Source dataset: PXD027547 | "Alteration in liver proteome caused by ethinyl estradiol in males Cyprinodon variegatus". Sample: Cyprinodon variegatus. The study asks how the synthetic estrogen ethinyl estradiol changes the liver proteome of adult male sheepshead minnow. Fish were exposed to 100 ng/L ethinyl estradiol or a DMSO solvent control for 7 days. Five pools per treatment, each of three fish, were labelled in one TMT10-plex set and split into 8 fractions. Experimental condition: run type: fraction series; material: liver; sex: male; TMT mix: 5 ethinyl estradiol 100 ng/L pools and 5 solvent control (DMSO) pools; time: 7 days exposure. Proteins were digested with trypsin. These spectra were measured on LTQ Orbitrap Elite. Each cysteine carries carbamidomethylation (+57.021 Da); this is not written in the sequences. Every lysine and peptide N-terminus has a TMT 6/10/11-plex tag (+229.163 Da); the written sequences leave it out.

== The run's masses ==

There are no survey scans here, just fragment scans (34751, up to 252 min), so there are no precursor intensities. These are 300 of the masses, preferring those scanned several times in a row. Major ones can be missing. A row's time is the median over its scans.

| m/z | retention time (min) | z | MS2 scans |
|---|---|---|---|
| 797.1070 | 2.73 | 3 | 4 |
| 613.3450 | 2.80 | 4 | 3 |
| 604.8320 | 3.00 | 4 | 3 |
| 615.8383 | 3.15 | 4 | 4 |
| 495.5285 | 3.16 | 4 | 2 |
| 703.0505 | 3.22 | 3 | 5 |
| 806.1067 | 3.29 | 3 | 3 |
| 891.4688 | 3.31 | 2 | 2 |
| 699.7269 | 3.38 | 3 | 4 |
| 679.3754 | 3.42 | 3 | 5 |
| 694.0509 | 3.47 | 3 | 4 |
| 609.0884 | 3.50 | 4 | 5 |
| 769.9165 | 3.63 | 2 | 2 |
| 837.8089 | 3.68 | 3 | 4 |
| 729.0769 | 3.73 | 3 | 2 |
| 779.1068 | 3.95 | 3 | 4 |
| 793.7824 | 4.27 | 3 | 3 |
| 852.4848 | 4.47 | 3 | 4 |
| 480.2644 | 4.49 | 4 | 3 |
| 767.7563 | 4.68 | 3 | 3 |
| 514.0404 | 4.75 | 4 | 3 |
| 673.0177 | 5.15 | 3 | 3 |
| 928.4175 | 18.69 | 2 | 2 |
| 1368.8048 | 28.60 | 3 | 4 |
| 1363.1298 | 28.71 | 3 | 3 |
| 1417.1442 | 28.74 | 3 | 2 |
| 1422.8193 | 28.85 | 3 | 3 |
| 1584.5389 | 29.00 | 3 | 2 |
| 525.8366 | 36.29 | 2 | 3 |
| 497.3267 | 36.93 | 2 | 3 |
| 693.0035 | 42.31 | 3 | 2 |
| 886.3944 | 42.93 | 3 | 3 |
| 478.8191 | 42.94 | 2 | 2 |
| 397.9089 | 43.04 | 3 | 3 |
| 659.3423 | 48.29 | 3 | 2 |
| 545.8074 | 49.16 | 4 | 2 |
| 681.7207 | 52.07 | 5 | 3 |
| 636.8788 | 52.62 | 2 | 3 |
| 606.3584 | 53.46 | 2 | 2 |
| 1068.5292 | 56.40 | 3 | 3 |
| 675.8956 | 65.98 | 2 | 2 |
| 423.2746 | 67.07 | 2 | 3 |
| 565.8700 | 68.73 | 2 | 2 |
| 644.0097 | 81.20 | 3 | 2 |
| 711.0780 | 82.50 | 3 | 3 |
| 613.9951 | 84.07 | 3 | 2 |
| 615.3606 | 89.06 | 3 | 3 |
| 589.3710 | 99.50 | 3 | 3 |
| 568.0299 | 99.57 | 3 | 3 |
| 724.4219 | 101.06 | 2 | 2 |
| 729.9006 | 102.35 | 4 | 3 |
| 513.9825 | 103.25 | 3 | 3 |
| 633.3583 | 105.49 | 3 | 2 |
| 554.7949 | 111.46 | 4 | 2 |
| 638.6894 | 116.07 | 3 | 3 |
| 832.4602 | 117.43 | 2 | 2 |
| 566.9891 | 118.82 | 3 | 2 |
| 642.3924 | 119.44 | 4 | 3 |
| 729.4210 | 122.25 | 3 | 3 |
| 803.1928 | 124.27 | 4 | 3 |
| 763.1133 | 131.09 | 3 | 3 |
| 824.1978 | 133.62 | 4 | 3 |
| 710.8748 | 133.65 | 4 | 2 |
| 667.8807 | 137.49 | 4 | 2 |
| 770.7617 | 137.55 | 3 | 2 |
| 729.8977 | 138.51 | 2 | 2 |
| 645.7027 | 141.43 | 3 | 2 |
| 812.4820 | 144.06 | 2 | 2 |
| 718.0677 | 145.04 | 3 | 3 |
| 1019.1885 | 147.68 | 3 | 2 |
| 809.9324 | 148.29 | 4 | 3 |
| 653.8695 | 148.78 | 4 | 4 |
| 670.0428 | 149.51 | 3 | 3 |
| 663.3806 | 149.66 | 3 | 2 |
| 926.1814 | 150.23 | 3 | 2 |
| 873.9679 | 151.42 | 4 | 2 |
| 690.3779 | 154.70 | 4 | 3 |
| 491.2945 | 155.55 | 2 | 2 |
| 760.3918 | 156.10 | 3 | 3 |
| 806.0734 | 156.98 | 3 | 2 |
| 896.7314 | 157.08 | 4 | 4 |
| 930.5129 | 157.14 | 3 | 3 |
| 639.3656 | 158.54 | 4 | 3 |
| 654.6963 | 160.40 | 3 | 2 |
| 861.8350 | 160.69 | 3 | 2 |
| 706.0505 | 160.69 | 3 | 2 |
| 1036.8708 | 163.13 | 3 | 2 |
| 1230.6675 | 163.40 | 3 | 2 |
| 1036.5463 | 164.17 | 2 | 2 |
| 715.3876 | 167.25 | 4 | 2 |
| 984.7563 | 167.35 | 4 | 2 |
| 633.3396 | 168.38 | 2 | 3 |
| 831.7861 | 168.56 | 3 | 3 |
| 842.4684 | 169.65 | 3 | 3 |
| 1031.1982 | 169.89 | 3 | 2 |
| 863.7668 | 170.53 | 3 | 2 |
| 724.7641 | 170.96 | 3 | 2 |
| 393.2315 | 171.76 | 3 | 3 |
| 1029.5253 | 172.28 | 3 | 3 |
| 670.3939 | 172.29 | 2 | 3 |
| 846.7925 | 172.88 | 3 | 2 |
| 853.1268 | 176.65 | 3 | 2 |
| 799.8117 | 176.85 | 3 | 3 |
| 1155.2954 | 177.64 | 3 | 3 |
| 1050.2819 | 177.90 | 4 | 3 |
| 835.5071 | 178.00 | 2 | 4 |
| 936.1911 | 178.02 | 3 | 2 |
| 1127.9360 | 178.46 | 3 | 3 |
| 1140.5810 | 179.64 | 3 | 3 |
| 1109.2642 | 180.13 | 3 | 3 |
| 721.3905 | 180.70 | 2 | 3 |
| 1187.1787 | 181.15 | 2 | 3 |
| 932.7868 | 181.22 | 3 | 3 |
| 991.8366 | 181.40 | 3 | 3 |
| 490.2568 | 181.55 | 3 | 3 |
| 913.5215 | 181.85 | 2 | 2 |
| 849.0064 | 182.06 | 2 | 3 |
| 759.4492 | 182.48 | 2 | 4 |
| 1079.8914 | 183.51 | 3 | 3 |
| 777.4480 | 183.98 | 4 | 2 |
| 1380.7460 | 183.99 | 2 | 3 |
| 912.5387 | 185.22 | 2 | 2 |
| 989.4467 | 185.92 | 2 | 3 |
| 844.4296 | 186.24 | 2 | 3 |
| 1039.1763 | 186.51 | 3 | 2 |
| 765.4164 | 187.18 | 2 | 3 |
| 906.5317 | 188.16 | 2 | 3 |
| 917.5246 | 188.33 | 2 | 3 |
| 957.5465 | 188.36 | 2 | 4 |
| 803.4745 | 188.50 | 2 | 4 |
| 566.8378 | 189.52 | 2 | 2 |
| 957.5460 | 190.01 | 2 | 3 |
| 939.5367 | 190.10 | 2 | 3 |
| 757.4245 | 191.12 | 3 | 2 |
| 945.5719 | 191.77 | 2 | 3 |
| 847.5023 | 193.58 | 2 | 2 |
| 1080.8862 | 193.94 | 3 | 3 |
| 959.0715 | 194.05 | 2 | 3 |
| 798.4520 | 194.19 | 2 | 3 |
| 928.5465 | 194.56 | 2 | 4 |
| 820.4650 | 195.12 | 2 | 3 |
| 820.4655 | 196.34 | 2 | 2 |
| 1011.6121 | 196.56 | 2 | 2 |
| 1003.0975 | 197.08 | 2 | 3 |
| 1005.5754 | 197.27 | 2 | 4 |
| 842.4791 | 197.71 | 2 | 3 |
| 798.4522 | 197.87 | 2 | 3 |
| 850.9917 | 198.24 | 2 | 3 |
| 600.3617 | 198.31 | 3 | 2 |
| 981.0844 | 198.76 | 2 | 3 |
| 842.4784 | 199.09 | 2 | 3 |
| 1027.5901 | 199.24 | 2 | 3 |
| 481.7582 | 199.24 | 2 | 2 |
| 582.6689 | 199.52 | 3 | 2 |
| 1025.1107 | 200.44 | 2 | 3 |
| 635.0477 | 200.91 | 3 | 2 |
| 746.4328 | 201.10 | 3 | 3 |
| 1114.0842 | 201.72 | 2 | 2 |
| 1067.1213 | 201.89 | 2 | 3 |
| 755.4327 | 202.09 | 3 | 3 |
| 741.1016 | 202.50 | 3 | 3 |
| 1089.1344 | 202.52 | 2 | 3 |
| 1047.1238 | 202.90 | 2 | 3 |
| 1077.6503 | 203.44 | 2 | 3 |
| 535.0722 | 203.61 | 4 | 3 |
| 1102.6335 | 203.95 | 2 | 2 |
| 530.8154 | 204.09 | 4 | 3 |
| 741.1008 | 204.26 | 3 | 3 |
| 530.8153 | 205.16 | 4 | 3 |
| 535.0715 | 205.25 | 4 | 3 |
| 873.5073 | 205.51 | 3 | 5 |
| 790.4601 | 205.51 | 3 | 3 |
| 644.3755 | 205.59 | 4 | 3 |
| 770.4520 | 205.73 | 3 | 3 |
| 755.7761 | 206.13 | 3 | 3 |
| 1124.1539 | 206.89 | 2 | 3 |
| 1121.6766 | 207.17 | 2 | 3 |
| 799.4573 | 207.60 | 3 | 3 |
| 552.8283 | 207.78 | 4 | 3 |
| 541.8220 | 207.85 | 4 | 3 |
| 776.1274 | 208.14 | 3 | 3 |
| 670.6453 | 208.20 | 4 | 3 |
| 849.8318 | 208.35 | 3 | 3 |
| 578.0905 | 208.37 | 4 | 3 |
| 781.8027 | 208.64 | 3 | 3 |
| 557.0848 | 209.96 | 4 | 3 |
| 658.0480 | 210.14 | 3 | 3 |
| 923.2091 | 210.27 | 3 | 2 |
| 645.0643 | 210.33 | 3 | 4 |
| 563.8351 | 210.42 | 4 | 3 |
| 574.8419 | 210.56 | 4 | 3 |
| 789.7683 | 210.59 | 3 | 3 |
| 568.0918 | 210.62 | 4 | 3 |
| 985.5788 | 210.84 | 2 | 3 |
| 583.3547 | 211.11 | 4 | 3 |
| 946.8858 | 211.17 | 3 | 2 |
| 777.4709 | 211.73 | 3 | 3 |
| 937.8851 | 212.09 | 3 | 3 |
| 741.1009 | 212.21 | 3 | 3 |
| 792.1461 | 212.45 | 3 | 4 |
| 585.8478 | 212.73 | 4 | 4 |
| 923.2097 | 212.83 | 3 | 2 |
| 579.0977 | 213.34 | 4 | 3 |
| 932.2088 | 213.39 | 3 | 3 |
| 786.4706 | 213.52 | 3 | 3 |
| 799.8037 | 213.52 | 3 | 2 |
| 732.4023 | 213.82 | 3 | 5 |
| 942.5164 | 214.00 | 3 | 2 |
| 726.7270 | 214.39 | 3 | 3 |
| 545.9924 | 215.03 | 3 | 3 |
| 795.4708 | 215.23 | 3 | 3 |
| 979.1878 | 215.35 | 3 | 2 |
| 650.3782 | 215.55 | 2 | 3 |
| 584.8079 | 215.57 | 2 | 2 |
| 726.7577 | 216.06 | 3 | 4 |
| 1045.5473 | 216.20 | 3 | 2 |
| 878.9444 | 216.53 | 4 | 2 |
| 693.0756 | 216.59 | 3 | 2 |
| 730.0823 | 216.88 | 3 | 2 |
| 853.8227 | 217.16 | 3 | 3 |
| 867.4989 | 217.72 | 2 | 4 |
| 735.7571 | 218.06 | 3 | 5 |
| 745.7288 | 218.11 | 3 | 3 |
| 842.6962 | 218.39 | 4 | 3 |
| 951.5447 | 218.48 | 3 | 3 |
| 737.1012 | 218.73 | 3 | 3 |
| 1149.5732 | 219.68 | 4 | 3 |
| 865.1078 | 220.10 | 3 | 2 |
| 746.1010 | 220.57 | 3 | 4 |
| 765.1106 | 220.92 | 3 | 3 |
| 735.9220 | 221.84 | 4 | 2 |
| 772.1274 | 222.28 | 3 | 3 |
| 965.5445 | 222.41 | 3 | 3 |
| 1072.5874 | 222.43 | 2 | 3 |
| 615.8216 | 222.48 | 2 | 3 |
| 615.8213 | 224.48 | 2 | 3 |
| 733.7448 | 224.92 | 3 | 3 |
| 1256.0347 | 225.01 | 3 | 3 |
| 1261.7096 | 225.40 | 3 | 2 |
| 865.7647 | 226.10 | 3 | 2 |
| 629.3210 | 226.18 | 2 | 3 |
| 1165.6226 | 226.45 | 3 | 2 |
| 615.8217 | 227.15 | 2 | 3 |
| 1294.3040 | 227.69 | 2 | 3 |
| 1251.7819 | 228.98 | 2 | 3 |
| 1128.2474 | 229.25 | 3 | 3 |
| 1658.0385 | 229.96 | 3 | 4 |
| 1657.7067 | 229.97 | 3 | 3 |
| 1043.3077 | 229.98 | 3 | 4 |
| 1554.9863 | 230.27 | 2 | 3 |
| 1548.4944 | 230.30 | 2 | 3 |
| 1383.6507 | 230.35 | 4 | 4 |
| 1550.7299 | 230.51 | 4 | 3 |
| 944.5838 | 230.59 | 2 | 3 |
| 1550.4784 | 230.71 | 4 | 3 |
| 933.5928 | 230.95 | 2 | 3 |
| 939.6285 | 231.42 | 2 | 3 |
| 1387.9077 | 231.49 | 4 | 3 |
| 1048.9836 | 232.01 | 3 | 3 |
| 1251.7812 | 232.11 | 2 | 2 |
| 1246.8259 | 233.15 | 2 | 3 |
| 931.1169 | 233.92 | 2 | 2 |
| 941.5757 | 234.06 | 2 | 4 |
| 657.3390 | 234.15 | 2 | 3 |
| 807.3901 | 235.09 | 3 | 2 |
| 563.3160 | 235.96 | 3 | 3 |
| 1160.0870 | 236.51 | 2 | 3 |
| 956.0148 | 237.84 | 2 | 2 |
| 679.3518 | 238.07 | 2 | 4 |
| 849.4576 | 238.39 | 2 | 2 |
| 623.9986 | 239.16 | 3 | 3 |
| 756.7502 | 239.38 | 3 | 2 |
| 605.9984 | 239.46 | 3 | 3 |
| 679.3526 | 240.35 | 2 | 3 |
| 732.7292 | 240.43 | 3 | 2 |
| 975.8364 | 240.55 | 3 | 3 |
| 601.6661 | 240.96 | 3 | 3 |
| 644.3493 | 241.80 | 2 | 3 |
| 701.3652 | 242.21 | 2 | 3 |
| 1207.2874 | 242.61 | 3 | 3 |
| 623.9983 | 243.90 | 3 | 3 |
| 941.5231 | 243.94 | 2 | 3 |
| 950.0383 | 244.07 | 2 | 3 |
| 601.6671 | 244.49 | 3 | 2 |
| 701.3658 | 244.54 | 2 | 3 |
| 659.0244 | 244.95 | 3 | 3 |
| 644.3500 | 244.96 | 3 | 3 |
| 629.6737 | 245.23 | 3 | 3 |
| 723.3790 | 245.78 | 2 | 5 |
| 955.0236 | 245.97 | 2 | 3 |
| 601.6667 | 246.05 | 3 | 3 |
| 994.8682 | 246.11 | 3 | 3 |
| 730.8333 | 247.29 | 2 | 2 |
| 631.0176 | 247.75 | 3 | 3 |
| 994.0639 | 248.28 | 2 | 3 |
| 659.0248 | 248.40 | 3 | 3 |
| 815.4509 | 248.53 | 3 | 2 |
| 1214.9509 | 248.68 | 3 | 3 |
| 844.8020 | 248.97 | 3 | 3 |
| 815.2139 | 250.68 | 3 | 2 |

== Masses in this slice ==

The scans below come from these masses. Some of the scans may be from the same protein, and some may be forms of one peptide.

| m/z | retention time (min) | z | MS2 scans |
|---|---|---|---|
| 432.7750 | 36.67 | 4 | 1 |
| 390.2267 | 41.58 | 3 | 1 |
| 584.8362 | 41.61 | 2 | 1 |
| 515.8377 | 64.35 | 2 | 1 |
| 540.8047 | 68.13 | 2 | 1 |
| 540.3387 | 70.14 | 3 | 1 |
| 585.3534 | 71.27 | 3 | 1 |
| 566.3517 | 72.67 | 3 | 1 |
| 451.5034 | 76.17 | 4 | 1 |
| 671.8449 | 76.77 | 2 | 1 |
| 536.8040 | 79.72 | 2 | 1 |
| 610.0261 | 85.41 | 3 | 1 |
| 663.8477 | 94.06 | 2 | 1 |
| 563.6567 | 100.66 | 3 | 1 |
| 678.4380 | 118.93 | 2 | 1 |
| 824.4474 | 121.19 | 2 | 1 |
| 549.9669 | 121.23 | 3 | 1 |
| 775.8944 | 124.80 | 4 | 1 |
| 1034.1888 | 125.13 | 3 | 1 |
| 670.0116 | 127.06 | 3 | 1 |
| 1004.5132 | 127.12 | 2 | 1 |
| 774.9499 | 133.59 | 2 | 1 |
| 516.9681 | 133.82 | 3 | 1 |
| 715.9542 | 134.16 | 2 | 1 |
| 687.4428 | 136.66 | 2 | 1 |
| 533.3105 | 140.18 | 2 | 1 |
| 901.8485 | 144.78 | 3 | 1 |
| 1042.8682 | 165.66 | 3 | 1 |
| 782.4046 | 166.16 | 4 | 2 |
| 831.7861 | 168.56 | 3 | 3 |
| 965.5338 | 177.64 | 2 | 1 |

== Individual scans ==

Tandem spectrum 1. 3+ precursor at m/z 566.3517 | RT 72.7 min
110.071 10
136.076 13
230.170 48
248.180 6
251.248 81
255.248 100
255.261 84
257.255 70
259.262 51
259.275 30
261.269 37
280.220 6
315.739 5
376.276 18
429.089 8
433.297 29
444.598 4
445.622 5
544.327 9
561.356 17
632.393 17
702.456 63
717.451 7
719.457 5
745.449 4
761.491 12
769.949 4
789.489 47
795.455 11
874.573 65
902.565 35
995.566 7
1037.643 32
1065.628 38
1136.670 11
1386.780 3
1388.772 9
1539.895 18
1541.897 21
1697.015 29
Proposed peptides: {"KDSLYAQGK": "90%"}
Annotation: 376.276 [y1 +K], 433.297 [y2 +G], 561.356 [y3 +Q], 632.393 [y4 +A], 795.455 [y5 +Y], 995.566 [y7 +SL], 702.456 [b2 +KD], 789.489 [b3 +S], 902.565 [b4 +L], 1065.628 [b5 +Y], 1136.670 [b6 +A], 544.327 [y3-NH3], 761.491 [a3], 874.573 [a4], 1037.643 [a5], 1697.015 [parent], 136.076 [immonium Y], 230.170 [intact tag]

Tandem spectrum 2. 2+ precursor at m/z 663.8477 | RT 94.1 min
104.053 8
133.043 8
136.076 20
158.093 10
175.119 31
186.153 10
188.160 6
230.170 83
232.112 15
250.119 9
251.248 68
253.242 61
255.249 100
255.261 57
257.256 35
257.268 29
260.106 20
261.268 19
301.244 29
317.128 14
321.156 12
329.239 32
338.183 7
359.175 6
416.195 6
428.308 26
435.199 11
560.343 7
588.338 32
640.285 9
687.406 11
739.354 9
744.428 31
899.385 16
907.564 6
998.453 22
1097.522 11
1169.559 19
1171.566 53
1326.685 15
Proposed peptides: {"VVCVGMNYR": "99%"}
Annotation: 175.119 [y1 +R], 338.183 [y2 +Y], 640.285 [y5 +GMN], 739.354 [y6 +V], 899.385 [y7 +C], 998.453 [y8 +V], 329.239 [b1 +V], 428.308 [b2 +V], 588.338 [b3 +C], 687.406 [b4 +V], 744.428 [b5 +G], 158.093 [y1-NH3], 321.156 [y2-NH3], 435.199 [y3-NH3], 301.244 [a1], 560.343 [a3], 1326.685 [parent], 317.128 [int CVG], 359.175 [int VCV], 416.195 [int VCVG], 104.053 [immonium M], 133.043 [immonium C(cam)], 136.076 [immonium Y], 230.170 [intact tag]

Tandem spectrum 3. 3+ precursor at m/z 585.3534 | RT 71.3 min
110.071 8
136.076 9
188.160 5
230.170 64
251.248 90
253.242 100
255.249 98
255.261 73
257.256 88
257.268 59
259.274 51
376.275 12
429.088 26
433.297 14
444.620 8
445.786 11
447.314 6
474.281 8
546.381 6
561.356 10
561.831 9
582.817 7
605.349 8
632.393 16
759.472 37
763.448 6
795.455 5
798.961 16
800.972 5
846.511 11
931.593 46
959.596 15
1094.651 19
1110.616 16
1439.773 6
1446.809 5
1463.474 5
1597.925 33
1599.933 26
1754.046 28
Compared with scan 1, the neutral mass is about 57.01 Da heavier. Recurring here: that scan's y1, y2, y3, y4 and y5. Shifted by that mass: that scan's b2 to 759.472 (b3 here), b3 to 846.511 (b4 here).
Proposed peptides: {"GKDSLYAQGK": "90%"}
Annotation: 376.275 [y1 +K], 433.297 [y2 +G], 561.356 [y3 +Q], 632.393 [y4 +A], 795.455 [y5 +Y], 759.472 [b3 +GKD], 846.511 [b4 +S], 959.596 [b5 +L], 561.831 [b6 2+ +Y], 931.593 [a5], 1754.046 [parent], 136.076 [immonium Y], 230.170 [intact tag]

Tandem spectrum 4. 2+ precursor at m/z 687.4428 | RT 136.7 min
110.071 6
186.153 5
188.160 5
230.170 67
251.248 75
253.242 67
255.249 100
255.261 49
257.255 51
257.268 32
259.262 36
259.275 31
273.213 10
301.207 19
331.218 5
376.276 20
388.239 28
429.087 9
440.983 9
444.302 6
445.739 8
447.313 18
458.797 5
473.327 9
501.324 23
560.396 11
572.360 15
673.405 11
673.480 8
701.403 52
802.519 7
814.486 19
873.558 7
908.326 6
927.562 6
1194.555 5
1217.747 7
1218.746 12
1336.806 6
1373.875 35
Proposed peptides: {"ASLAEILAK": "99%"}
Annotation: 376.276 [y1 +K], 447.313 [y2 +A], 560.396 [y3 +L], 673.480 [y4 +I], 802.519 [y5 +E], 873.558 [y6 +A], 301.207 [b1 +A], 388.239 [b2 +S], 501.324 [b3 +L], 572.360 [b4 +A], 701.403 [b5 +E], 814.486 [b6 +I], 927.562 [b7 +L], 273.213 [a1], 473.327 [a3], 673.405 [a5], 1373.875 [parent], 230.170 [intact tag]

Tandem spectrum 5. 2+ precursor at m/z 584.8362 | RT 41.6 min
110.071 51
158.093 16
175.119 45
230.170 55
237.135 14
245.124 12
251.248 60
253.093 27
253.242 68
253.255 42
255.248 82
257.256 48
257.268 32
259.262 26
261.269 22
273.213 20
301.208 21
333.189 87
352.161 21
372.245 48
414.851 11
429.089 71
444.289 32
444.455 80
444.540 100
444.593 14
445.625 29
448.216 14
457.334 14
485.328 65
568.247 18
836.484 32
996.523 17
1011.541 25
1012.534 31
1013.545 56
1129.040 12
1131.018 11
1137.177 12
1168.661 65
Proposed peptides: {"AAIVHDASR": "99%"}
Annotation: 175.119 [y1 +R], 333.189 [y3 +AS], 448.216 [y4 +D], 301.208 [b1 +A], 372.245 [b2 +A], 485.328 [b3 +I], 836.484 [b6 +VHD], 158.093 [y1-NH3], 245.124 [y2-NH3], 568.247 [y5-NH3], 273.213 [a1], 457.334 [a3], 1168.661 [parent], 352.161 [int VHD], 110.071 [immonium H], 230.170 [intact tag]

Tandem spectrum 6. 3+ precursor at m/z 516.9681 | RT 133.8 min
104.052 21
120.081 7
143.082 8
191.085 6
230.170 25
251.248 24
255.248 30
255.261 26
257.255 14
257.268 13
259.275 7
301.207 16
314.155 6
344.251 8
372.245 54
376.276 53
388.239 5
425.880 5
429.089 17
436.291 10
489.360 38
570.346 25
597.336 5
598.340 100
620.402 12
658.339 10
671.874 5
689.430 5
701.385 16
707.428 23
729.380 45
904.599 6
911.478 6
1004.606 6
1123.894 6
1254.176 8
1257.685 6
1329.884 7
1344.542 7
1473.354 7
Proposed peptides: {"AAPEMISMLK": "99%"}
Annotation: 376.276 [y1 +K], 489.360 [y2 +L], 620.402 [y3 +M], 707.428 [y4 +S], 301.207 [b1 +A], 372.245 [b2 +A], 598.340 [b4 +PE], 729.380 [b5 +M], 911.478 [b7-H2O], 344.251 [a2], 570.346 [a4], 701.385 [a5], 104.052 [immonium M], 230.170 [intact tag]

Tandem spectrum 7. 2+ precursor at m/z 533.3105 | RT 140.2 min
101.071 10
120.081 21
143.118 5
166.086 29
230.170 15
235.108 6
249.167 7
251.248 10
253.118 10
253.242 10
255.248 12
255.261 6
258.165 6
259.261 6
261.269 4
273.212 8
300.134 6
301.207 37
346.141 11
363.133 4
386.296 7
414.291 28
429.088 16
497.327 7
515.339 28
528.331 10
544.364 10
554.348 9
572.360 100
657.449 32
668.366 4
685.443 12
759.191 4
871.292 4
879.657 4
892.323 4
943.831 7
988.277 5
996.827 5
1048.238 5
Proposed peptides: {"AITGLQSF": "99%"}
Annotation: 166.086 [y1 +F], 253.118 [y2 +S], 301.207 [b1 +A], 414.291 [b2 +I], 515.339 [b3 +T], 572.360 [b4 +G], 685.443 [b5 +L], 235.108 [y2-H2O], 497.327 [b3-H2O], 554.348 [b4-H2O], 273.212 [a1], 386.296 [a2], 544.364 [a4], 657.449 [a5], 101.071 [immonium Q], 120.081 [immonium F], 230.170 [intact tag]

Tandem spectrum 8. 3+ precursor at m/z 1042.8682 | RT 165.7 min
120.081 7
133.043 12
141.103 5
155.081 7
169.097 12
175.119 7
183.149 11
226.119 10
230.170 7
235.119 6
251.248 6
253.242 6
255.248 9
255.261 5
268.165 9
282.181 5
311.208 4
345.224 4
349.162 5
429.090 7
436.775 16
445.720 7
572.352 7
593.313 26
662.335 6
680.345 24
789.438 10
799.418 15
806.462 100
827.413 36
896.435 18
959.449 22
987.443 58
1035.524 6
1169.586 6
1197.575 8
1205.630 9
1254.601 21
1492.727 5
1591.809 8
Proposed peptides: {"TFDSFCPLGPALVTADAVNDPHNLGIR": "99%"}
Annotation: 175.119 [y1 +R], 345.224 [y3 +GI], 572.352 [y5 +NL], 806.462 [y7 +PH], 1035.524 [y9 +ND], 1205.630 [y11 +AV], 1591.809 [y15], 593.313 [b3 +TFD], 680.345 [b4 +S], 827.413 [b5 +F], 987.443 [b6 +C], 1197.575 [b8 +PL], 1254.601 [b9 +G], 789.438 [y7-NH3], 662.335 [b4-H2O], 799.418 [a5], 959.449 [a6], 1169.586 [a8], 141.103 [int PA-CO], 155.081 [int GP], 169.097 [int PA], 226.119 [int GPA], 235.119 [int PH], 268.165 [int PLG], 282.181 [int PAL], 349.162 [int PHN], 120.081 [immonium F], 133.043 [immonium C(cam)], 230.170 [intact tag]

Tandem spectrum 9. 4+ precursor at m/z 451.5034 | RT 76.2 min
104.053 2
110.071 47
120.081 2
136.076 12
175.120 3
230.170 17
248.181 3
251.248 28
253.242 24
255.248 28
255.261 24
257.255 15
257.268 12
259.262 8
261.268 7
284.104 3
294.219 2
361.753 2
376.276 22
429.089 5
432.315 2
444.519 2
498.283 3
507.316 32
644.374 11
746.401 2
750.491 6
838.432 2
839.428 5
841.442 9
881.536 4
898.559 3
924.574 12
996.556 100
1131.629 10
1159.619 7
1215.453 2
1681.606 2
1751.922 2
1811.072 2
Proposed peptides: {"KYMDYHMK": "99%"}
Annotation: 376.276 [y1 +K], 507.316 [y2 +M], 644.374 [y3 +H], 294.219 [b1 2+ +K], 750.491 [b2 +Y], 881.536 [b3 +M], 996.556 [b4 +D], 1159.619 [b5 +Y], 1131.629 [a5], 104.053 [immonium M], 110.071 [immonium H], 136.076 [immonium Y], 230.170 [intact tag]

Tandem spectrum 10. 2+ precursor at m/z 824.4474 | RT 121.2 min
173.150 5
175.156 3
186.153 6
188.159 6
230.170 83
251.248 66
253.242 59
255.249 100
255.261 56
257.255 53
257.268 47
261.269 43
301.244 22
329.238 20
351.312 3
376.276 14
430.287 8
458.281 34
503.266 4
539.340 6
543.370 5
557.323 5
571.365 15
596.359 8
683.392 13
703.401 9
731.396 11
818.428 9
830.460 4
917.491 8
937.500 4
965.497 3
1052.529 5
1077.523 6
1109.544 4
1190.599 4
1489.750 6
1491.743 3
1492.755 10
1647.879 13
Proposed peptides: {"VELCSFSGYK": "99%"}
Annotation: 376.276 [y1 +K], 539.340 [y2 +Y], 596.359 [y3 +G], 683.392 [y4 +S], 830.460 [y5 +F], 917.491 [y6 +S], 1077.523 [y7 +C], 1190.599 [y8 +L], 329.238 [b1 +V], 458.281 [b2 +E], 571.365 [b3 +L], 731.396 [b4 +C], 818.428 [b5 +S], 965.497 [b6 +F], 1052.529 [b7 +S], 1109.544 [b8 +G], 301.244 [a1], 430.287 [a2], 543.370 [a3], 703.401 [a4], 937.500 [a6], 1647.879 [parent], 230.170 [intact tag]

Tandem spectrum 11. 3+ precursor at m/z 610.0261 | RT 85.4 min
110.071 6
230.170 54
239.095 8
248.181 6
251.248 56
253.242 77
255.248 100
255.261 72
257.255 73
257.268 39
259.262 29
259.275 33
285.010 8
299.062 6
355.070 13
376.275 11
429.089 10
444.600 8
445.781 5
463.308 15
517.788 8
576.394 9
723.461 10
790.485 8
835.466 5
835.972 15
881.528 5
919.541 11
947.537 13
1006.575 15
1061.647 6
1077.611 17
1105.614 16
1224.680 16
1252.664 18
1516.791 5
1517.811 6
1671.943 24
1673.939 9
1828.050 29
Proposed peptides: {"AKCESAFLSK": "90%"}
Annotation: 376.275 [y1 +K], 463.308 [y2 +S], 576.394 [y3 +L], 723.461 [y4 +F], 881.528 [y6 +SA], 947.537 [b4], 517.788 [b5 2+ +S], 1105.614 [b6 +A], 1252.664 [b7 +F], 919.541 [a4], 1077.611 [a6], 1224.680 [a7], 1828.050 [parent], 230.170 [intact tag]

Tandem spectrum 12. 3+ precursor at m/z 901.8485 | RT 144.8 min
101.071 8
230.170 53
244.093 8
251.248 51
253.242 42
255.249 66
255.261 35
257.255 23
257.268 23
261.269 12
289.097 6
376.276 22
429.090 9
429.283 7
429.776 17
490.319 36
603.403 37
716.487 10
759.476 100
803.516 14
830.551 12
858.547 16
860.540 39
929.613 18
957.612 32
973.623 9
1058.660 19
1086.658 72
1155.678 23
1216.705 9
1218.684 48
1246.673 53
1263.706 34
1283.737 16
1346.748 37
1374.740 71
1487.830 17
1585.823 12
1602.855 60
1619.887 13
Proposed peptides: {"KGDVVECQIDQLGSIINK": "99%"}
Annotation: 376.276 [y1 +K], 490.319 [y2 +N], 603.403 [y3 +I], 716.487 [y4 +I], 803.516 [y5 +S], 860.540 [y6 +G], 973.623 [y7 +L], 1216.705 [y9 +DQ], 759.476 [b3 +KGD], 858.547 [b4 +V], 429.776 [b4 2+], 957.612 [b5 +V], 1086.658 [b6 +E], 1374.740 [b8 +CQ], 1487.830 [b9 +I], 1602.855 [b10 +D], 1585.823 [b10-NH3], 830.551 [a4], 929.613 [a5], 1058.660 [a6], 1346.748 [a8], 244.093 [int DQ], 289.097 [int CQ], 101.071 [immonium Q], 230.170 [intact tag]

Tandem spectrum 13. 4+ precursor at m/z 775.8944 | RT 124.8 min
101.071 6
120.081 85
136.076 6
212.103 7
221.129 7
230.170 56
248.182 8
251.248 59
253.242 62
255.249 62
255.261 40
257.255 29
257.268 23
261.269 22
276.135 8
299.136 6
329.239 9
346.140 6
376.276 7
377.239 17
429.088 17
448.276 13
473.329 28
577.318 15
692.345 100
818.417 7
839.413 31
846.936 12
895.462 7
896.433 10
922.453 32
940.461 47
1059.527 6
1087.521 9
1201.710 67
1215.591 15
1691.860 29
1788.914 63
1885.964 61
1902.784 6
Proposed peptides: {"FAEDFTFQPPGGSCEPCNKPK": "99%"}
Annotation: 376.276 [y1 +K], 473.329 [y2 +P], 1201.710 [y6], 1691.860 [y11], 1788.914 [y12 +P], 1885.964 [y13 +P], 377.239 [b1 +F], 448.276 [b2 +A], 577.318 [b3 +E], 692.345 [b4 +D], 839.413 [b5 +F], 940.461 [b6 +T], 1087.521 [b7 +F], 1215.591 [b8 +Q], 922.453 [b6-H2O], 212.103 [int PGG], 276.135 [int FQ], 299.136 [int PGGS], 101.071 [immonium Q], 120.081 [immonium F], 230.170 [intact tag]

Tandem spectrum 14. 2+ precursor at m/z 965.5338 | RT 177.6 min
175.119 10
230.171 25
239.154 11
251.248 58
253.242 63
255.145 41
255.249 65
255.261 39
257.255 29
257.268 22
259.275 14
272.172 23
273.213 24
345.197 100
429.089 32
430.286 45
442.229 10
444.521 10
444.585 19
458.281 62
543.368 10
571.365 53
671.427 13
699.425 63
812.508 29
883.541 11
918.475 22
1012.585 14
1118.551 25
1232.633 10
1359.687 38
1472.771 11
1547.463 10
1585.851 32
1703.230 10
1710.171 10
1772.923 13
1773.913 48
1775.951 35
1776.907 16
Proposed peptides: {"DLLQLAEQVGFSQPR": "99%"}
Annotation: 175.119 [y1 +R], 272.172 [y2 +P], 918.475 [y8], 1118.551 [y10 +AE], 1359.687 [y12 +QL], 1472.771 [y13 +L], 1585.851 [y14 +L], 345.197 [b1 +D], 458.281 [b2 +L], 571.365 [b3 +L], 699.425 [b4 +Q], 812.508 [b5 +L], 883.541 [b6 +A], 1012.585 [b7 +E], 255.145 [y2-NH3], 430.286 [a2], 543.368 [a3], 671.427 [a4], 442.229 [int QLAE], 230.171 [intact tag]

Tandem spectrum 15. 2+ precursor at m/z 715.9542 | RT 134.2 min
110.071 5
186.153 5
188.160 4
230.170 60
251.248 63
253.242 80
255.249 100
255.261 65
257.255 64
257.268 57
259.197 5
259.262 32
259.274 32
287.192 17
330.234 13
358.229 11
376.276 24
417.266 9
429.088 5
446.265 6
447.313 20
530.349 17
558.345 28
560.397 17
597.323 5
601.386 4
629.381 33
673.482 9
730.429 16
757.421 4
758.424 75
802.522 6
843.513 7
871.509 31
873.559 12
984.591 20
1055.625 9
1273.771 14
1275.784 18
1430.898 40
Relative to scan 4, this peptide measures about 57.02 Da heavier. The peaks in common include scan 4's y1, y2, y3, y4, y5 and y6. Shifted by that mass: that scan's b1 to 358.229 (b2 here), b3 to 558.345 (b4 here), b4 to 629.381 (b5 here), b5 to 758.424 (b6 here), b6 to 871.509 (b7 here).
Proposed peptides: {"GASLAEILAK": "99%"}
Annotation: 376.276 [y1 +K], 447.313 [y2 +A], 560.397 [y3 +L], 673.482 [y4 +I], 802.522 [y5 +E], 873.559 [y6 +A], 287.192 [b1 +G], 358.229 [b2 +A], 558.345 [b4 +SL], 629.381 [b5 +A], 758.424 [b6 +E], 871.509 [b7 +I], 984.591 [b8 +L], 1055.625 [b9 +A], 259.197 [a1], 330.234 [a2], 417.266 [a3], 530.349 [a4], 601.386 [a5], 730.429 [a6], 843.513 [a7], 1430.898 [parent], 230.170 [intact tag]

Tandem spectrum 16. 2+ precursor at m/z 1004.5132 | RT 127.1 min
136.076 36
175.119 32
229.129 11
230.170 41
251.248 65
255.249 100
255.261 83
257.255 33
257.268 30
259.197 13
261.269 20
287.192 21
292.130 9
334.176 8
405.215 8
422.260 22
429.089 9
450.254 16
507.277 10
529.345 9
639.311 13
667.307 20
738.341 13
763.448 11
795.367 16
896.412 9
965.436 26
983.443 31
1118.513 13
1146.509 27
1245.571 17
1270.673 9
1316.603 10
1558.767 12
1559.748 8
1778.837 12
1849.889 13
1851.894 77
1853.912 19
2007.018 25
Proposed peptides: {"GYGCAGTSYVAYGLIAR": "99%"}
Annotation: 175.119 [y1 +R], 529.345 [y5], 763.448 [y7 +AY], 1270.673 [y12], 1558.767 [y15 +GCA], 287.192 [b1 +G], 450.254 [b2 +Y], 507.277 [b3 +G], 667.307 [b4 +C], 738.341 [b5 +A], 795.367 [b6 +G], 896.412 [b7 +T], 983.443 [b8 +S], 1146.509 [b9 +Y], 1245.571 [b10 +V], 1316.603 [b11 +A], 229.129 [y2-NH3], 965.436 [b8-H2O], 259.197 [a1], 422.260 [a2], 639.311 [a4], 1118.513 [a9], 292.130 [int AYG], 334.176 [int YVA], 405.215 [int AYGL], 136.076 [immonium Y], 230.170 [intact tag]

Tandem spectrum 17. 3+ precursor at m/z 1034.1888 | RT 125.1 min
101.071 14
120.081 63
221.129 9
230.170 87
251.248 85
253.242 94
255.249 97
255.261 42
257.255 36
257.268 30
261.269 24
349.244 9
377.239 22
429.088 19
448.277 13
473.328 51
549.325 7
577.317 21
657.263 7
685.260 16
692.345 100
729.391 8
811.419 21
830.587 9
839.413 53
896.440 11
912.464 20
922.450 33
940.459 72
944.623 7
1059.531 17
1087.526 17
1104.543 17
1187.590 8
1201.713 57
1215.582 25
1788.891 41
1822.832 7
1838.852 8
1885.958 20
The same neutral mass as scan 13, in a different charge state and at about the same time. The peaks in common include scan 13's b5, b6, b7, b8, y2, y6, y12 and y13.
Proposed peptides: {"FAEDFTFQPPGGSCEPCNKPK": "99%"}
Annotation: 473.328 [y2 +PK], 830.587 [y3 +K], 944.623 [y4 +N], 1201.713 [y6 +PC], 1788.891 [y12], 1885.958 [y13 +P], 377.239 [b1 +F], 448.277 [b2 +A], 577.317 [b3 +E], 692.345 [b4 +D], 839.413 [b5 +F], 940.459 [b6 +T], 1087.526 [b7 +F], 1215.582 [b8 +Q], 922.450 [b6-H2O], 349.244 [a1], 549.325 [a3], 811.419 [a5], 912.464 [a6], 1059.531 [a7], 1187.590 [a8], 729.391 [int PCNK], 101.071 [immonium Q], 120.081 [immonium F], 230.170 [intact tag]

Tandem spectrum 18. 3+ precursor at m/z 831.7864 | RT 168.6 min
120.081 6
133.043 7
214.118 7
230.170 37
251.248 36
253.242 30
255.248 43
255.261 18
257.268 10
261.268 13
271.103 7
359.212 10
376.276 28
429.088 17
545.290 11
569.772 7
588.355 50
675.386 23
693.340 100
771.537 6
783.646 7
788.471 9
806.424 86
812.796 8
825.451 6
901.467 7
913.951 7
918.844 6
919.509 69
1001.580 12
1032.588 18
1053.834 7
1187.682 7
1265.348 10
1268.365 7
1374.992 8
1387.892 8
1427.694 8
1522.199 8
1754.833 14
Proposed peptides: {"NSFDIIISNCVVNLSPDK": "99%"}
Annotation: 376.276 [y1 +K], 588.355 [y3 +PD], 675.386 [y4 +S], 788.471 [y5 +L], 1001.580 [y7 +VN], 693.340 [b4], 806.424 [b5 +I], 919.509 [b6 +I], 1032.588 [b7 +I], 214.118 [int VN], 120.081 [immonium F], 133.043 [immonium C(cam)], 230.170 [intact tag]

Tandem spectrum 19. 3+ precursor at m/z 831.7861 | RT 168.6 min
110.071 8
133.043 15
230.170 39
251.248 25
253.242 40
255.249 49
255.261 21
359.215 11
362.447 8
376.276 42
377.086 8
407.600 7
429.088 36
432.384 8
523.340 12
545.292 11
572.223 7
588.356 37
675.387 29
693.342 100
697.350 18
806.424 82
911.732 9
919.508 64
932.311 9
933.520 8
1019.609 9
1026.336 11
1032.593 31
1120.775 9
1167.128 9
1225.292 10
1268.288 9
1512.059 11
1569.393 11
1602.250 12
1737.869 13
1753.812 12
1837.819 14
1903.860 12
Same precursor as scan 18 and at about the same time. Shared peaks include scan 18's b4, b5, b6, b7, y1, y3 and y4.
Proposed peptides: {"NSFDIIISNCVVNLSPDK": "90%"}
Annotation: 376.276 [y1 +K], 588.356 [y3 +PD], 675.387 [y4 +S], 693.342 [b4], 806.424 [b5 +I], 919.508 [b6 +I], 1032.593 [b7 +I], 133.043 [immonium C(cam)], 230.170 [intact tag]

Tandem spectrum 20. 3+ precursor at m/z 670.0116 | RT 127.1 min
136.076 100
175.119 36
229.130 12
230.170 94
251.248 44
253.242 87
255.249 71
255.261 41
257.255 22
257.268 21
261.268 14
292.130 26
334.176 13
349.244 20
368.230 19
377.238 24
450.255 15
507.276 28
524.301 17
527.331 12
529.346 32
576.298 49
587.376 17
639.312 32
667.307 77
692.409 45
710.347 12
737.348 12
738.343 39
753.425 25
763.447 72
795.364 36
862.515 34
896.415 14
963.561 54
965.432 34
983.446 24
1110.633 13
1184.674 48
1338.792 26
Same neutral mass as scan 16, at another charge and at about the same time. Shared peaks include that scan's b4, b5, b6, b7, b8, y1, y5 and y7.
Proposed peptides: {"GYGCAGTSYVAYGLIAR": "99%"}
Annotation: 175.119 [y1 +R], 529.346 [y5], 692.409 [y6 +Y], 763.447 [y7 +A], 862.515 [y8 +V], 450.255 [b2 +GY], 507.276 [b3 +G], 667.307 [b4 +C], 738.343 [b5 +A], 795.364 [b6 +G], 896.415 [b7 +T], 983.446 [b8 +S], 229.130 [y2-NH3], 965.432 [b8-H2O], 639.312 [a4], 710.347 [a5], 292.130 [int AYG], 334.176 [int YVA], 136.076 [immonium Y], 230.170 [intact tag]

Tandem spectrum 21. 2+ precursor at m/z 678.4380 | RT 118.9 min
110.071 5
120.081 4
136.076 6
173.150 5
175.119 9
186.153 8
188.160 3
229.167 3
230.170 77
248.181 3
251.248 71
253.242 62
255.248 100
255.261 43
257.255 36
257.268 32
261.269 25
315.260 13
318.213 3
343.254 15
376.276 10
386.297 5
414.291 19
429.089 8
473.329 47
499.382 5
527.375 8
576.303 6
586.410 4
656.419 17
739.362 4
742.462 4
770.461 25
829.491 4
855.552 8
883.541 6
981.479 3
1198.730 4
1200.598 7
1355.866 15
Proposed peptides: {"LALENLPK": "99%"}
Annotation: 376.276 [y1 +K], 473.329 [y2 +P], 586.410 [y3 +L], 829.491 [y5 +EN], 343.254 [b1 +L], 414.291 [b2 +A], 527.375 [b3 +L], 656.419 [b4 +E], 770.461 [b5 +N], 883.541 [b6 +L], 315.260 [a1], 386.297 [a2], 499.382 [a3], 742.462 [a5], 855.552 [a6], 1355.866 [parent], 230.170 [intact tag]

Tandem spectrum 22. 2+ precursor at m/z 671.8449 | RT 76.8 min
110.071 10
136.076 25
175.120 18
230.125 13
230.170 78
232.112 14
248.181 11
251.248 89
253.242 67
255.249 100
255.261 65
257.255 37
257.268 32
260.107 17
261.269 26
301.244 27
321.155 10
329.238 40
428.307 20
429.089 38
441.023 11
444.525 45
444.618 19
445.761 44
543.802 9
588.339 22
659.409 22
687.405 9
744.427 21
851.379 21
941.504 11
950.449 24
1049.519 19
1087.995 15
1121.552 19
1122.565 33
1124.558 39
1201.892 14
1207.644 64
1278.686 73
Compared with scan 2, the neutral mass is about 15.99 Da heavier. Shared peaks include that scan's b1, b2, b3, b4, b5 and y1.
Proposed peptides: {"VVCVGM(+15.99)NYR": "99%"}
Annotation: 175.120 [y1 +R], 329.238 [b1 +V], 428.307 [b2 +V], 588.339 [b3 +C], 687.405 [b4 +V], 744.427 [b5 +G], 321.155 [y2-NH3], 851.379 [y7-CH4SO], 950.449 [y8-CH4SO], 941.504 [b7-CH4SO], 301.244 [a1], 659.409 [a4], 136.076 [immonium Y], 230.170 [intact tag]

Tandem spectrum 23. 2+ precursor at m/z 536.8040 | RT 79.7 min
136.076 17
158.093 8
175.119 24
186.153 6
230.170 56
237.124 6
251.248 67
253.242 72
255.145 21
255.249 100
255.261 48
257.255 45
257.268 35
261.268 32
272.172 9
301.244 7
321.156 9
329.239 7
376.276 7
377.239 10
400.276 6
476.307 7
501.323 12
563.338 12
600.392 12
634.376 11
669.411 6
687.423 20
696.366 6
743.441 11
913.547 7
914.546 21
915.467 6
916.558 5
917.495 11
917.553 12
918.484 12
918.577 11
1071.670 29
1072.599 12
Proposed peptides: {"FVSATYR": "90%"}
Annotation: 175.119 [y1 +R], 696.366 [y6], 377.239 [b1 +F], 476.307 [b2 +V], 563.338 [b3 +S], 634.376 [b4 +A], 158.093 [y1-NH3], 321.156 [y2-NH3], 1072.599 [parent], 136.076 [immonium Y], 230.170 [intact tag]
Further peaks fit a co-eluting peptide: VATVSLPR [z=2] - 272.172 [y2], 400.276 [b2], 501.323 [b3], 600.392 [b4], 687.423 [b5], 743.441 [y7]

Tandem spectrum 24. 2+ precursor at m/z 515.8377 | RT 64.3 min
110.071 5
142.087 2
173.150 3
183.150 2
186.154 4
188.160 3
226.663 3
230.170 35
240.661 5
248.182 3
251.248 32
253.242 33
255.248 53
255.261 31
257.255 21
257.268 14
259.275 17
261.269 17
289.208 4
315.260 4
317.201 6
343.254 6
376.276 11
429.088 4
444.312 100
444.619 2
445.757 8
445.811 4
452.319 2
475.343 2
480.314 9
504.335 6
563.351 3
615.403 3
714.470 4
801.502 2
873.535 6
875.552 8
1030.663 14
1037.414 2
Proposed peptides: no reliable match

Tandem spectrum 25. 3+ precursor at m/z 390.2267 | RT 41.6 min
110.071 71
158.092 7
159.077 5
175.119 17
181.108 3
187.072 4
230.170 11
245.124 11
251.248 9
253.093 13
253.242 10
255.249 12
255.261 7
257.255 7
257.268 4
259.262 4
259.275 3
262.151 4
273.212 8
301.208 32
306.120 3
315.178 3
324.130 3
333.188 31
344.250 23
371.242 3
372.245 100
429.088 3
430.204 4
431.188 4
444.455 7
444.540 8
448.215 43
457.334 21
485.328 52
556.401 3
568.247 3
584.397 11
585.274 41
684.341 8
Same neutral mass as scan 5, at another charge and at about the same time. The peaks in common include scan 5's b1, b2, b3, y1, y3 and y4.
Proposed peptides: {"AAIVHDASR": "99%"}
Annotation: 175.119 [y1 +R], 262.151 [y2 +S], 333.188 [y3 +A], 448.215 [y4 +D], 585.274 [y5 +H], 684.341 [y6 +V], 301.208 [b1 +A], 372.245 [b2 +A], 485.328 [b3 +I], 584.397 [b4 +V], 158.092 [y1-NH3], 245.124 [y2-NH3], 315.178 [y3-H2O], 430.204 [y4-H2O], 431.188 [y4-NH3], 568.247 [y5-NH3], 273.212 [a1], 344.250 [a2], 457.334 [a3], 556.401 [a4], 159.077 [int AS], 187.072 [int DA], 253.093 [int HD], 324.130 [int HDA], 110.071 [immonium H], 230.170 [intact tag]

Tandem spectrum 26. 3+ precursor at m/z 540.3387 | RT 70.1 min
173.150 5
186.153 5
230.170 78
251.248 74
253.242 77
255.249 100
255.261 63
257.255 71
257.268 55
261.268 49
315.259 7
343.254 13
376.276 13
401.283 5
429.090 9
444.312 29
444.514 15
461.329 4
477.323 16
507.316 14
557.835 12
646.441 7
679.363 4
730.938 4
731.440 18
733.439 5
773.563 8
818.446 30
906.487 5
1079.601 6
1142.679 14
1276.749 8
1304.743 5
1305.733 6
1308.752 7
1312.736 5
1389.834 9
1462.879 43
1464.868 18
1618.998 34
Proposed peptides: {"LTKPEDTK": "90%"}
Annotation: 376.276 [y1 +K], 477.323 [y2 +T], 818.446 [y5 +PED], 1276.749 [y7 +TK], 343.254 [b1 +L], 401.283 [b3 2+ +TK], 1142.679 [b6 +PED], 315.259 [a1], 773.563 [a3], 1618.998 [parent], 230.170 [intact tag]

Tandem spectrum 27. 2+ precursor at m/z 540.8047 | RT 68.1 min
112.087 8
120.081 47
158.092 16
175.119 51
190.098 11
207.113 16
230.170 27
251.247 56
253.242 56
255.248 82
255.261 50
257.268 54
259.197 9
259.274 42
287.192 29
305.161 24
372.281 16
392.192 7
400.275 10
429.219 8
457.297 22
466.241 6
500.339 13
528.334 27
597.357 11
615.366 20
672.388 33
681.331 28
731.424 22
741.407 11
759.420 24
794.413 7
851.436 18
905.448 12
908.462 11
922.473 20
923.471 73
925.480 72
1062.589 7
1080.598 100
Proposed peptides: {"GIGASGSFR": "99%"}
Annotation: 175.119 [y1 +R], 466.241 [y4 +GSF], 681.331 [y7 +GAS], 794.413 [y8 +I], 287.192 [b1 +G], 400.275 [b2 +I], 457.297 [b3 +G], 528.334 [b4 +A], 615.366 [b5 +S], 672.388 [b6 +G], 759.420 [b7 +S], 158.092 [y1-NH3], 305.161 [y2-NH3], 392.192 [y3-NH3], 597.357 [b5-H2O], 741.407 [b7-H2O], 259.197 [a1], 372.281 [a2], 500.339 [a4], 731.424 [a7], 1080.598 [parent], 112.087 [immonium R-NH3], 120.081 [immonium F], 230.170 [intact tag]

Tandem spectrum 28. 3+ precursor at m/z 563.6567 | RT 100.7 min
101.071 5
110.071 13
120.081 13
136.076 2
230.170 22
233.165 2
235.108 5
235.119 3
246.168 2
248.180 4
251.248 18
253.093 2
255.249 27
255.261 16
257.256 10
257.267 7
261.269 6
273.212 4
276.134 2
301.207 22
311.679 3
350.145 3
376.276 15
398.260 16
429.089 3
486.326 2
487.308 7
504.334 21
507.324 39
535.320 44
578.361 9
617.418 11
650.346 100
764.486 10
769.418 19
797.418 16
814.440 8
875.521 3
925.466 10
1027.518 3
Proposed peptides: {"APHDFQFIQK": "99%"}
Annotation: 376.276 [y1 +K], 504.334 [y2 +Q], 617.418 [y3 +I], 764.486 [y4 +F], 301.207 [b1 +A], 398.260 [b2 +P], 535.320 [b3 +H], 650.346 [b4 +D], 797.418 [b5 +F], 925.466 [b6 +Q], 486.326 [y2-H2O], 487.308 [y2-NH3], 875.521 [y5-NH3], 273.212 [a1], 507.324 [a3], 769.418 [a5], 235.119 [int PH], 253.093 [int HD], 276.134 [int FQ], 350.145 [int PHD], 101.071 [immonium Q], 110.071 [immonium H], 120.081 [immonium F], 230.170 [intact tag]

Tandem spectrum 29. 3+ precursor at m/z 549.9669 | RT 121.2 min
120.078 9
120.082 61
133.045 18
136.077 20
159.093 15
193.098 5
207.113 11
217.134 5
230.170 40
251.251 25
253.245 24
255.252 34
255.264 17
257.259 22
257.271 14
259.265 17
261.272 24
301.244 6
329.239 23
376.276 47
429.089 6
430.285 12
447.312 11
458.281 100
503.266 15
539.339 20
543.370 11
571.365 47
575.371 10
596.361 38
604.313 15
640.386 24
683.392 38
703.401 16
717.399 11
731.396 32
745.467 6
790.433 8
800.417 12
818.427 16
Same neutral mass as scan 10, at another charge and at about the same time. Shared peaks include scan 10's b2, b3, b4, b5, y1, y2, y3 and y4.
Proposed peptides: {"VELCSFSGYK": "99%"}
Annotation: 376.276 [y1 +K], 539.339 [y2 +Y], 596.361 [y3 +G], 683.392 [y4 +S], 329.239 [b1 +V], 458.281 [b2 +E], 571.365 [b3 +L], 731.396 [b4 +C], 818.427 [b5 +S], 800.417 [b5-H2O], 301.244 [a1], 430.285 [a2], 543.370 [a3], 703.401 [a4], 790.433 [a5], 120.082 [immonium F], 133.045 [immonium C(cam)], 136.077 [immonium Y], 230.170 [intact tag]

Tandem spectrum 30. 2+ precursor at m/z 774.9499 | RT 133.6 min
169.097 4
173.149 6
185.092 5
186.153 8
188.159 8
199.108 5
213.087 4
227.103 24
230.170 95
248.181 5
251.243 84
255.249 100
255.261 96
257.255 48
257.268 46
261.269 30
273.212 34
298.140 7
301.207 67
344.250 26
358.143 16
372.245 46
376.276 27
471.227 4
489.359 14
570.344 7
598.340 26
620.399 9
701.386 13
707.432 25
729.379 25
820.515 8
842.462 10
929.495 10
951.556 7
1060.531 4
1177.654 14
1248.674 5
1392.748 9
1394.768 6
Same neutral mass as scan 6, at another charge and at about the same time. The peaks in common include scan 6's b1, b2, b4, b5, y1, y2, y3 and y4.
Proposed peptides: {"AAPEMISMLK": "99%"}
Annotation: 376.276 [y1 +K], 489.359 [y2 +L], 620.399 [y3 +M], 707.432 [y4 +S], 820.515 [y5 +I], 951.556 [y6 +M], 1177.654 [y8 +PE], 301.207 [b1 +A], 372.245 [b2 +A], 598.340 [b4 +PE], 729.379 [b5 +M], 842.462 [b6 +I], 929.495 [b7 +S], 1060.531 [b8 +M], 273.212 [a1], 344.250 [a2], 570.344 [a4], 701.386 [a5], 298.140 [int APE], 358.143 [int PEM], 471.227 [int PEMI], 230.170 [intact tag]

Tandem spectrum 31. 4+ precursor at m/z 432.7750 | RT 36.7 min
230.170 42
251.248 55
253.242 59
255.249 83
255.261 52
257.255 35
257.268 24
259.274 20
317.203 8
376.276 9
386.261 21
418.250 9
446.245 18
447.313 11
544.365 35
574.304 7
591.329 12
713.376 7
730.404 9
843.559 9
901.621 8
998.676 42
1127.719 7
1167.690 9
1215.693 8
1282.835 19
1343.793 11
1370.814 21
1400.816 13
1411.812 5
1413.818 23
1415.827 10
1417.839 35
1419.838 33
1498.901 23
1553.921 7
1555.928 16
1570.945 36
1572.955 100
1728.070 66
Proposed peptides: {"SEQRPKPAK": "99%"}
Annotation: 376.276 [y1 +K], 447.313 [y2 +A], 544.365 [y3 +P], 901.621 [y4 +K], 998.676 [y5 +P], 1282.835 [y7 +QR], 317.203 [b1 +S], 446.245 [b2 +E], 574.304 [b3 +Q], 730.404 [b4 +R], 713.376 [b4-NH3], 1167.690 [b6-NH3], 418.250 [a2], 1728.070 [parent], 230.170 [intact tag]

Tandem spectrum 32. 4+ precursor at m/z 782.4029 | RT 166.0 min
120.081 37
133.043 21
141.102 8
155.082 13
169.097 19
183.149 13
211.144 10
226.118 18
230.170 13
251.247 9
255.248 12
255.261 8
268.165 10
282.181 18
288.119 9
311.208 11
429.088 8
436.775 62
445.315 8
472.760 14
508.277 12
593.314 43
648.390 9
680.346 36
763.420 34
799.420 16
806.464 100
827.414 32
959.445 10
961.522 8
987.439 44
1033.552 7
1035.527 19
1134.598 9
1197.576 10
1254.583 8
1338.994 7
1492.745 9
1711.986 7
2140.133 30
Same neutral mass as scan 8, at another charge and at about the same time. The peaks in common include scan 8's b3, b4, b5, b6, b8, b9, y7 and y9.
Proposed peptides: {"TFDSFCPLGPALVTADAVNDPHNLGIR": "90%"}
Annotation: 806.464 [y7], 1035.527 [y9 +ND], 1134.598 [y10 +V], 1492.745 [y14], 2140.133 [y21], 593.314 [b3 +TFD], 680.346 [b4 +S], 827.414 [b5 +F], 987.439 [b6 +C], 1197.576 [b8 +PL], 1254.583 [b9 +G], 799.420 [a5], 959.445 [a6], 141.102 [int PA-CO], 155.082 [int GP], 169.097 [int PA], 183.149 [int PL-CO], 211.144 [int PL], 226.118 [int GPA], 268.165 [int PLG], 282.181 [int PAL], 288.119 [int TAD], 120.081 [immonium F], 133.043 [immonium C(cam)], 230.170 [intact tag]

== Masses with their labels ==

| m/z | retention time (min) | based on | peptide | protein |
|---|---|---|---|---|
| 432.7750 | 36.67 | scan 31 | SEQRPKPAK | Glutaryl-CoA dehydrogenase, mitochondrial (A0A3Q2DWH7) |
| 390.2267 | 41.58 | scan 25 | AAIVHDASR | H1.0 linker histone (A0A3Q2C803) |
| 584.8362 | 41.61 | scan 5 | AAIVHDASR | H1.0 linker histone (A0A3Q2C803) |
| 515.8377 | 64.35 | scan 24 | unknown | - |
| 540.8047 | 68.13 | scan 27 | GIGASGSFR | H1.0 linker histone (A0A3Q2C803) |
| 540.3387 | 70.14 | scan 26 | LTKPEDTK | H1.0 linker histone (A0A3Q2C803) |
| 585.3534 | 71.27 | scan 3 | GKDSLYAQGK | 60S ribosomal protein L36a (A0A3Q2DTG7) |
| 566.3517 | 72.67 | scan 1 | KDSLYAQGK | 60S ribosomal protein L36a (A0A3Q2DTG7) |
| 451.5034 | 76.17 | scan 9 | KYMDYHMK | Arsenite methyltransferase (A0A3Q2GNH6) |
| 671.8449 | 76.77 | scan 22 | VVCVGM(+15.99)NYR | Fumarylacetoacetate hydrolase domain containing 2A (A0A3Q2FGK7) |
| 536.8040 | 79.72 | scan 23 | FVSATYR | Arsenite methyltransferase (A0A3Q2GNH6) |
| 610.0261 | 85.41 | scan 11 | AKCESAFLSK | Large ribosomal subunit protein eL24 (A0A3Q2D4U5) |
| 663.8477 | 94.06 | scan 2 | VVCVGMNYR | Fumarylacetoacetate hydrolase domain containing 2A (A0A3Q2FGK7) |
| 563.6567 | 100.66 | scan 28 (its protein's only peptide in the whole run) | APHDFQFIQK | dipeptidyl-peptidase IV (A0A3Q2ED32) (rests on one peptide) |
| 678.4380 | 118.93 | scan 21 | LALENLPK | Mitochondrial import inner membrane translocase subunit TIM14 (A0A3Q2DQ57) |
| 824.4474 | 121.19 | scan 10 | VELCSFSGYK | Large ribosomal subunit protein eL24 (A0A3Q2D4U5) |
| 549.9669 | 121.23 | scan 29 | VELCSFSGYK | Large ribosomal subunit protein eL24 (A0A3Q2D4U5) |
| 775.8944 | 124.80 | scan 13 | FAEDFTFQPPGGSCEPCNKPK | Arsenite methyltransferase (A0A3Q2GNH6) |
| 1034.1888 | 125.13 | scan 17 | FAEDFTFQPPGGSCEPCNKPK | Arsenite methyltransferase (A0A3Q2GNH6) |
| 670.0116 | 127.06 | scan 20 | GYGCAGTSYVAYGLIAR | Glutaryl-CoA dehydrogenase, mitochondrial (A0A3Q2DWH7) |
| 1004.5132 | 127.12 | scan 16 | GYGCAGTSYVAYGLIAR | Glutaryl-CoA dehydrogenase, mitochondrial (A0A3Q2DWH7) |
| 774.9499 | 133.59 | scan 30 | AAPEMISMLK | Glutaryl-CoA dehydrogenase, mitochondrial (A0A3Q2DWH7) |
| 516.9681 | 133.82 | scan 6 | AAPEMISMLK | Glutaryl-CoA dehydrogenase, mitochondrial (A0A3Q2DWH7) |
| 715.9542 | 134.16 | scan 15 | GASLAEILAK | Large ribosomal subunit protein eL24 (A0A3Q2D4U5) |
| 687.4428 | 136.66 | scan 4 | ASLAEILAK | Large ribosomal subunit protein eL24 (A0A3Q2D4U5) |
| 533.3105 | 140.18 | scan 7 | AITGLQSF | Glutaryl-CoA dehydrogenase, mitochondrial (A0A3Q2DWH7) |
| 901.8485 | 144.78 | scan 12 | KGDVVECQIDQLGSIINK | Fumarylacetoacetate hydrolase domain containing 2A (A0A3Q2FGK7) |
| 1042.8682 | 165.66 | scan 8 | TFDSFCPLGPALVTADAVNDPHNLGIR | Fumarylacetoacetate hydrolase domain containing 2A (A0A3Q2FGK7) |
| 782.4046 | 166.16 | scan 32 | TFDSFCPLGPALVTADAVNDPHNLGIR | Fumarylacetoacetate hydrolase domain containing 2A (A0A3Q2FGK7) |
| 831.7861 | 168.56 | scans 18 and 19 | NSFDIIISNCVVNLSPDK | Arsenite methyltransferase (A0A3Q2GNH6) |
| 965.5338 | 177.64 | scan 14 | DLLQLAEQVGFSQPR | Arsenite methyltransferase (A0A3Q2GNH6) |

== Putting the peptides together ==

- Scans 1 and 3: 2 peptides of 60S ribosomal protein L36a (A0A3Q2DTG7). These scans cover residues 42-51 of its 119 residues.
- Scans 2, 8, 12, 22 and 32: 3 peptides of Fumarylacetoacetate hydrolase domain containing 2A (A0A3Q2FGK7). These scans cover residues 115-123, 217-243 and 302-319 of its 321 residues.
- Scans 4, 10, 11, 15 and 29: 4 peptides of Large ribosomal subunit protein eL24 (A0A3Q2D4U5). These scans cover residues 9-18, 40-49 and 90-99 of its 163 residues.
- Scans 5, 25, 26 and 27: 3 peptides of H1.0 linker histone (A0A3Q2C803). These scans cover residues 31-39 and 83-99 of its 194 residues.
- Scans 6, 7, 16, 20, 30 and 31: 4 peptides of Glutaryl-CoA dehydrogenase, mitochondrial (A0A3Q2DWH7). These scans cover residues 39-47, 114-130, 364-373 and 429-436 of its 440 residues.
- Scans 9, 13, 14, 17, 18, 19 and 23: 5 peptides of Arsenite methyltransferase (A0A3Q2GNH6). These scans cover residues 117-124, 151-168, 219-233, 256-262 and 318-338 of its 355 residues.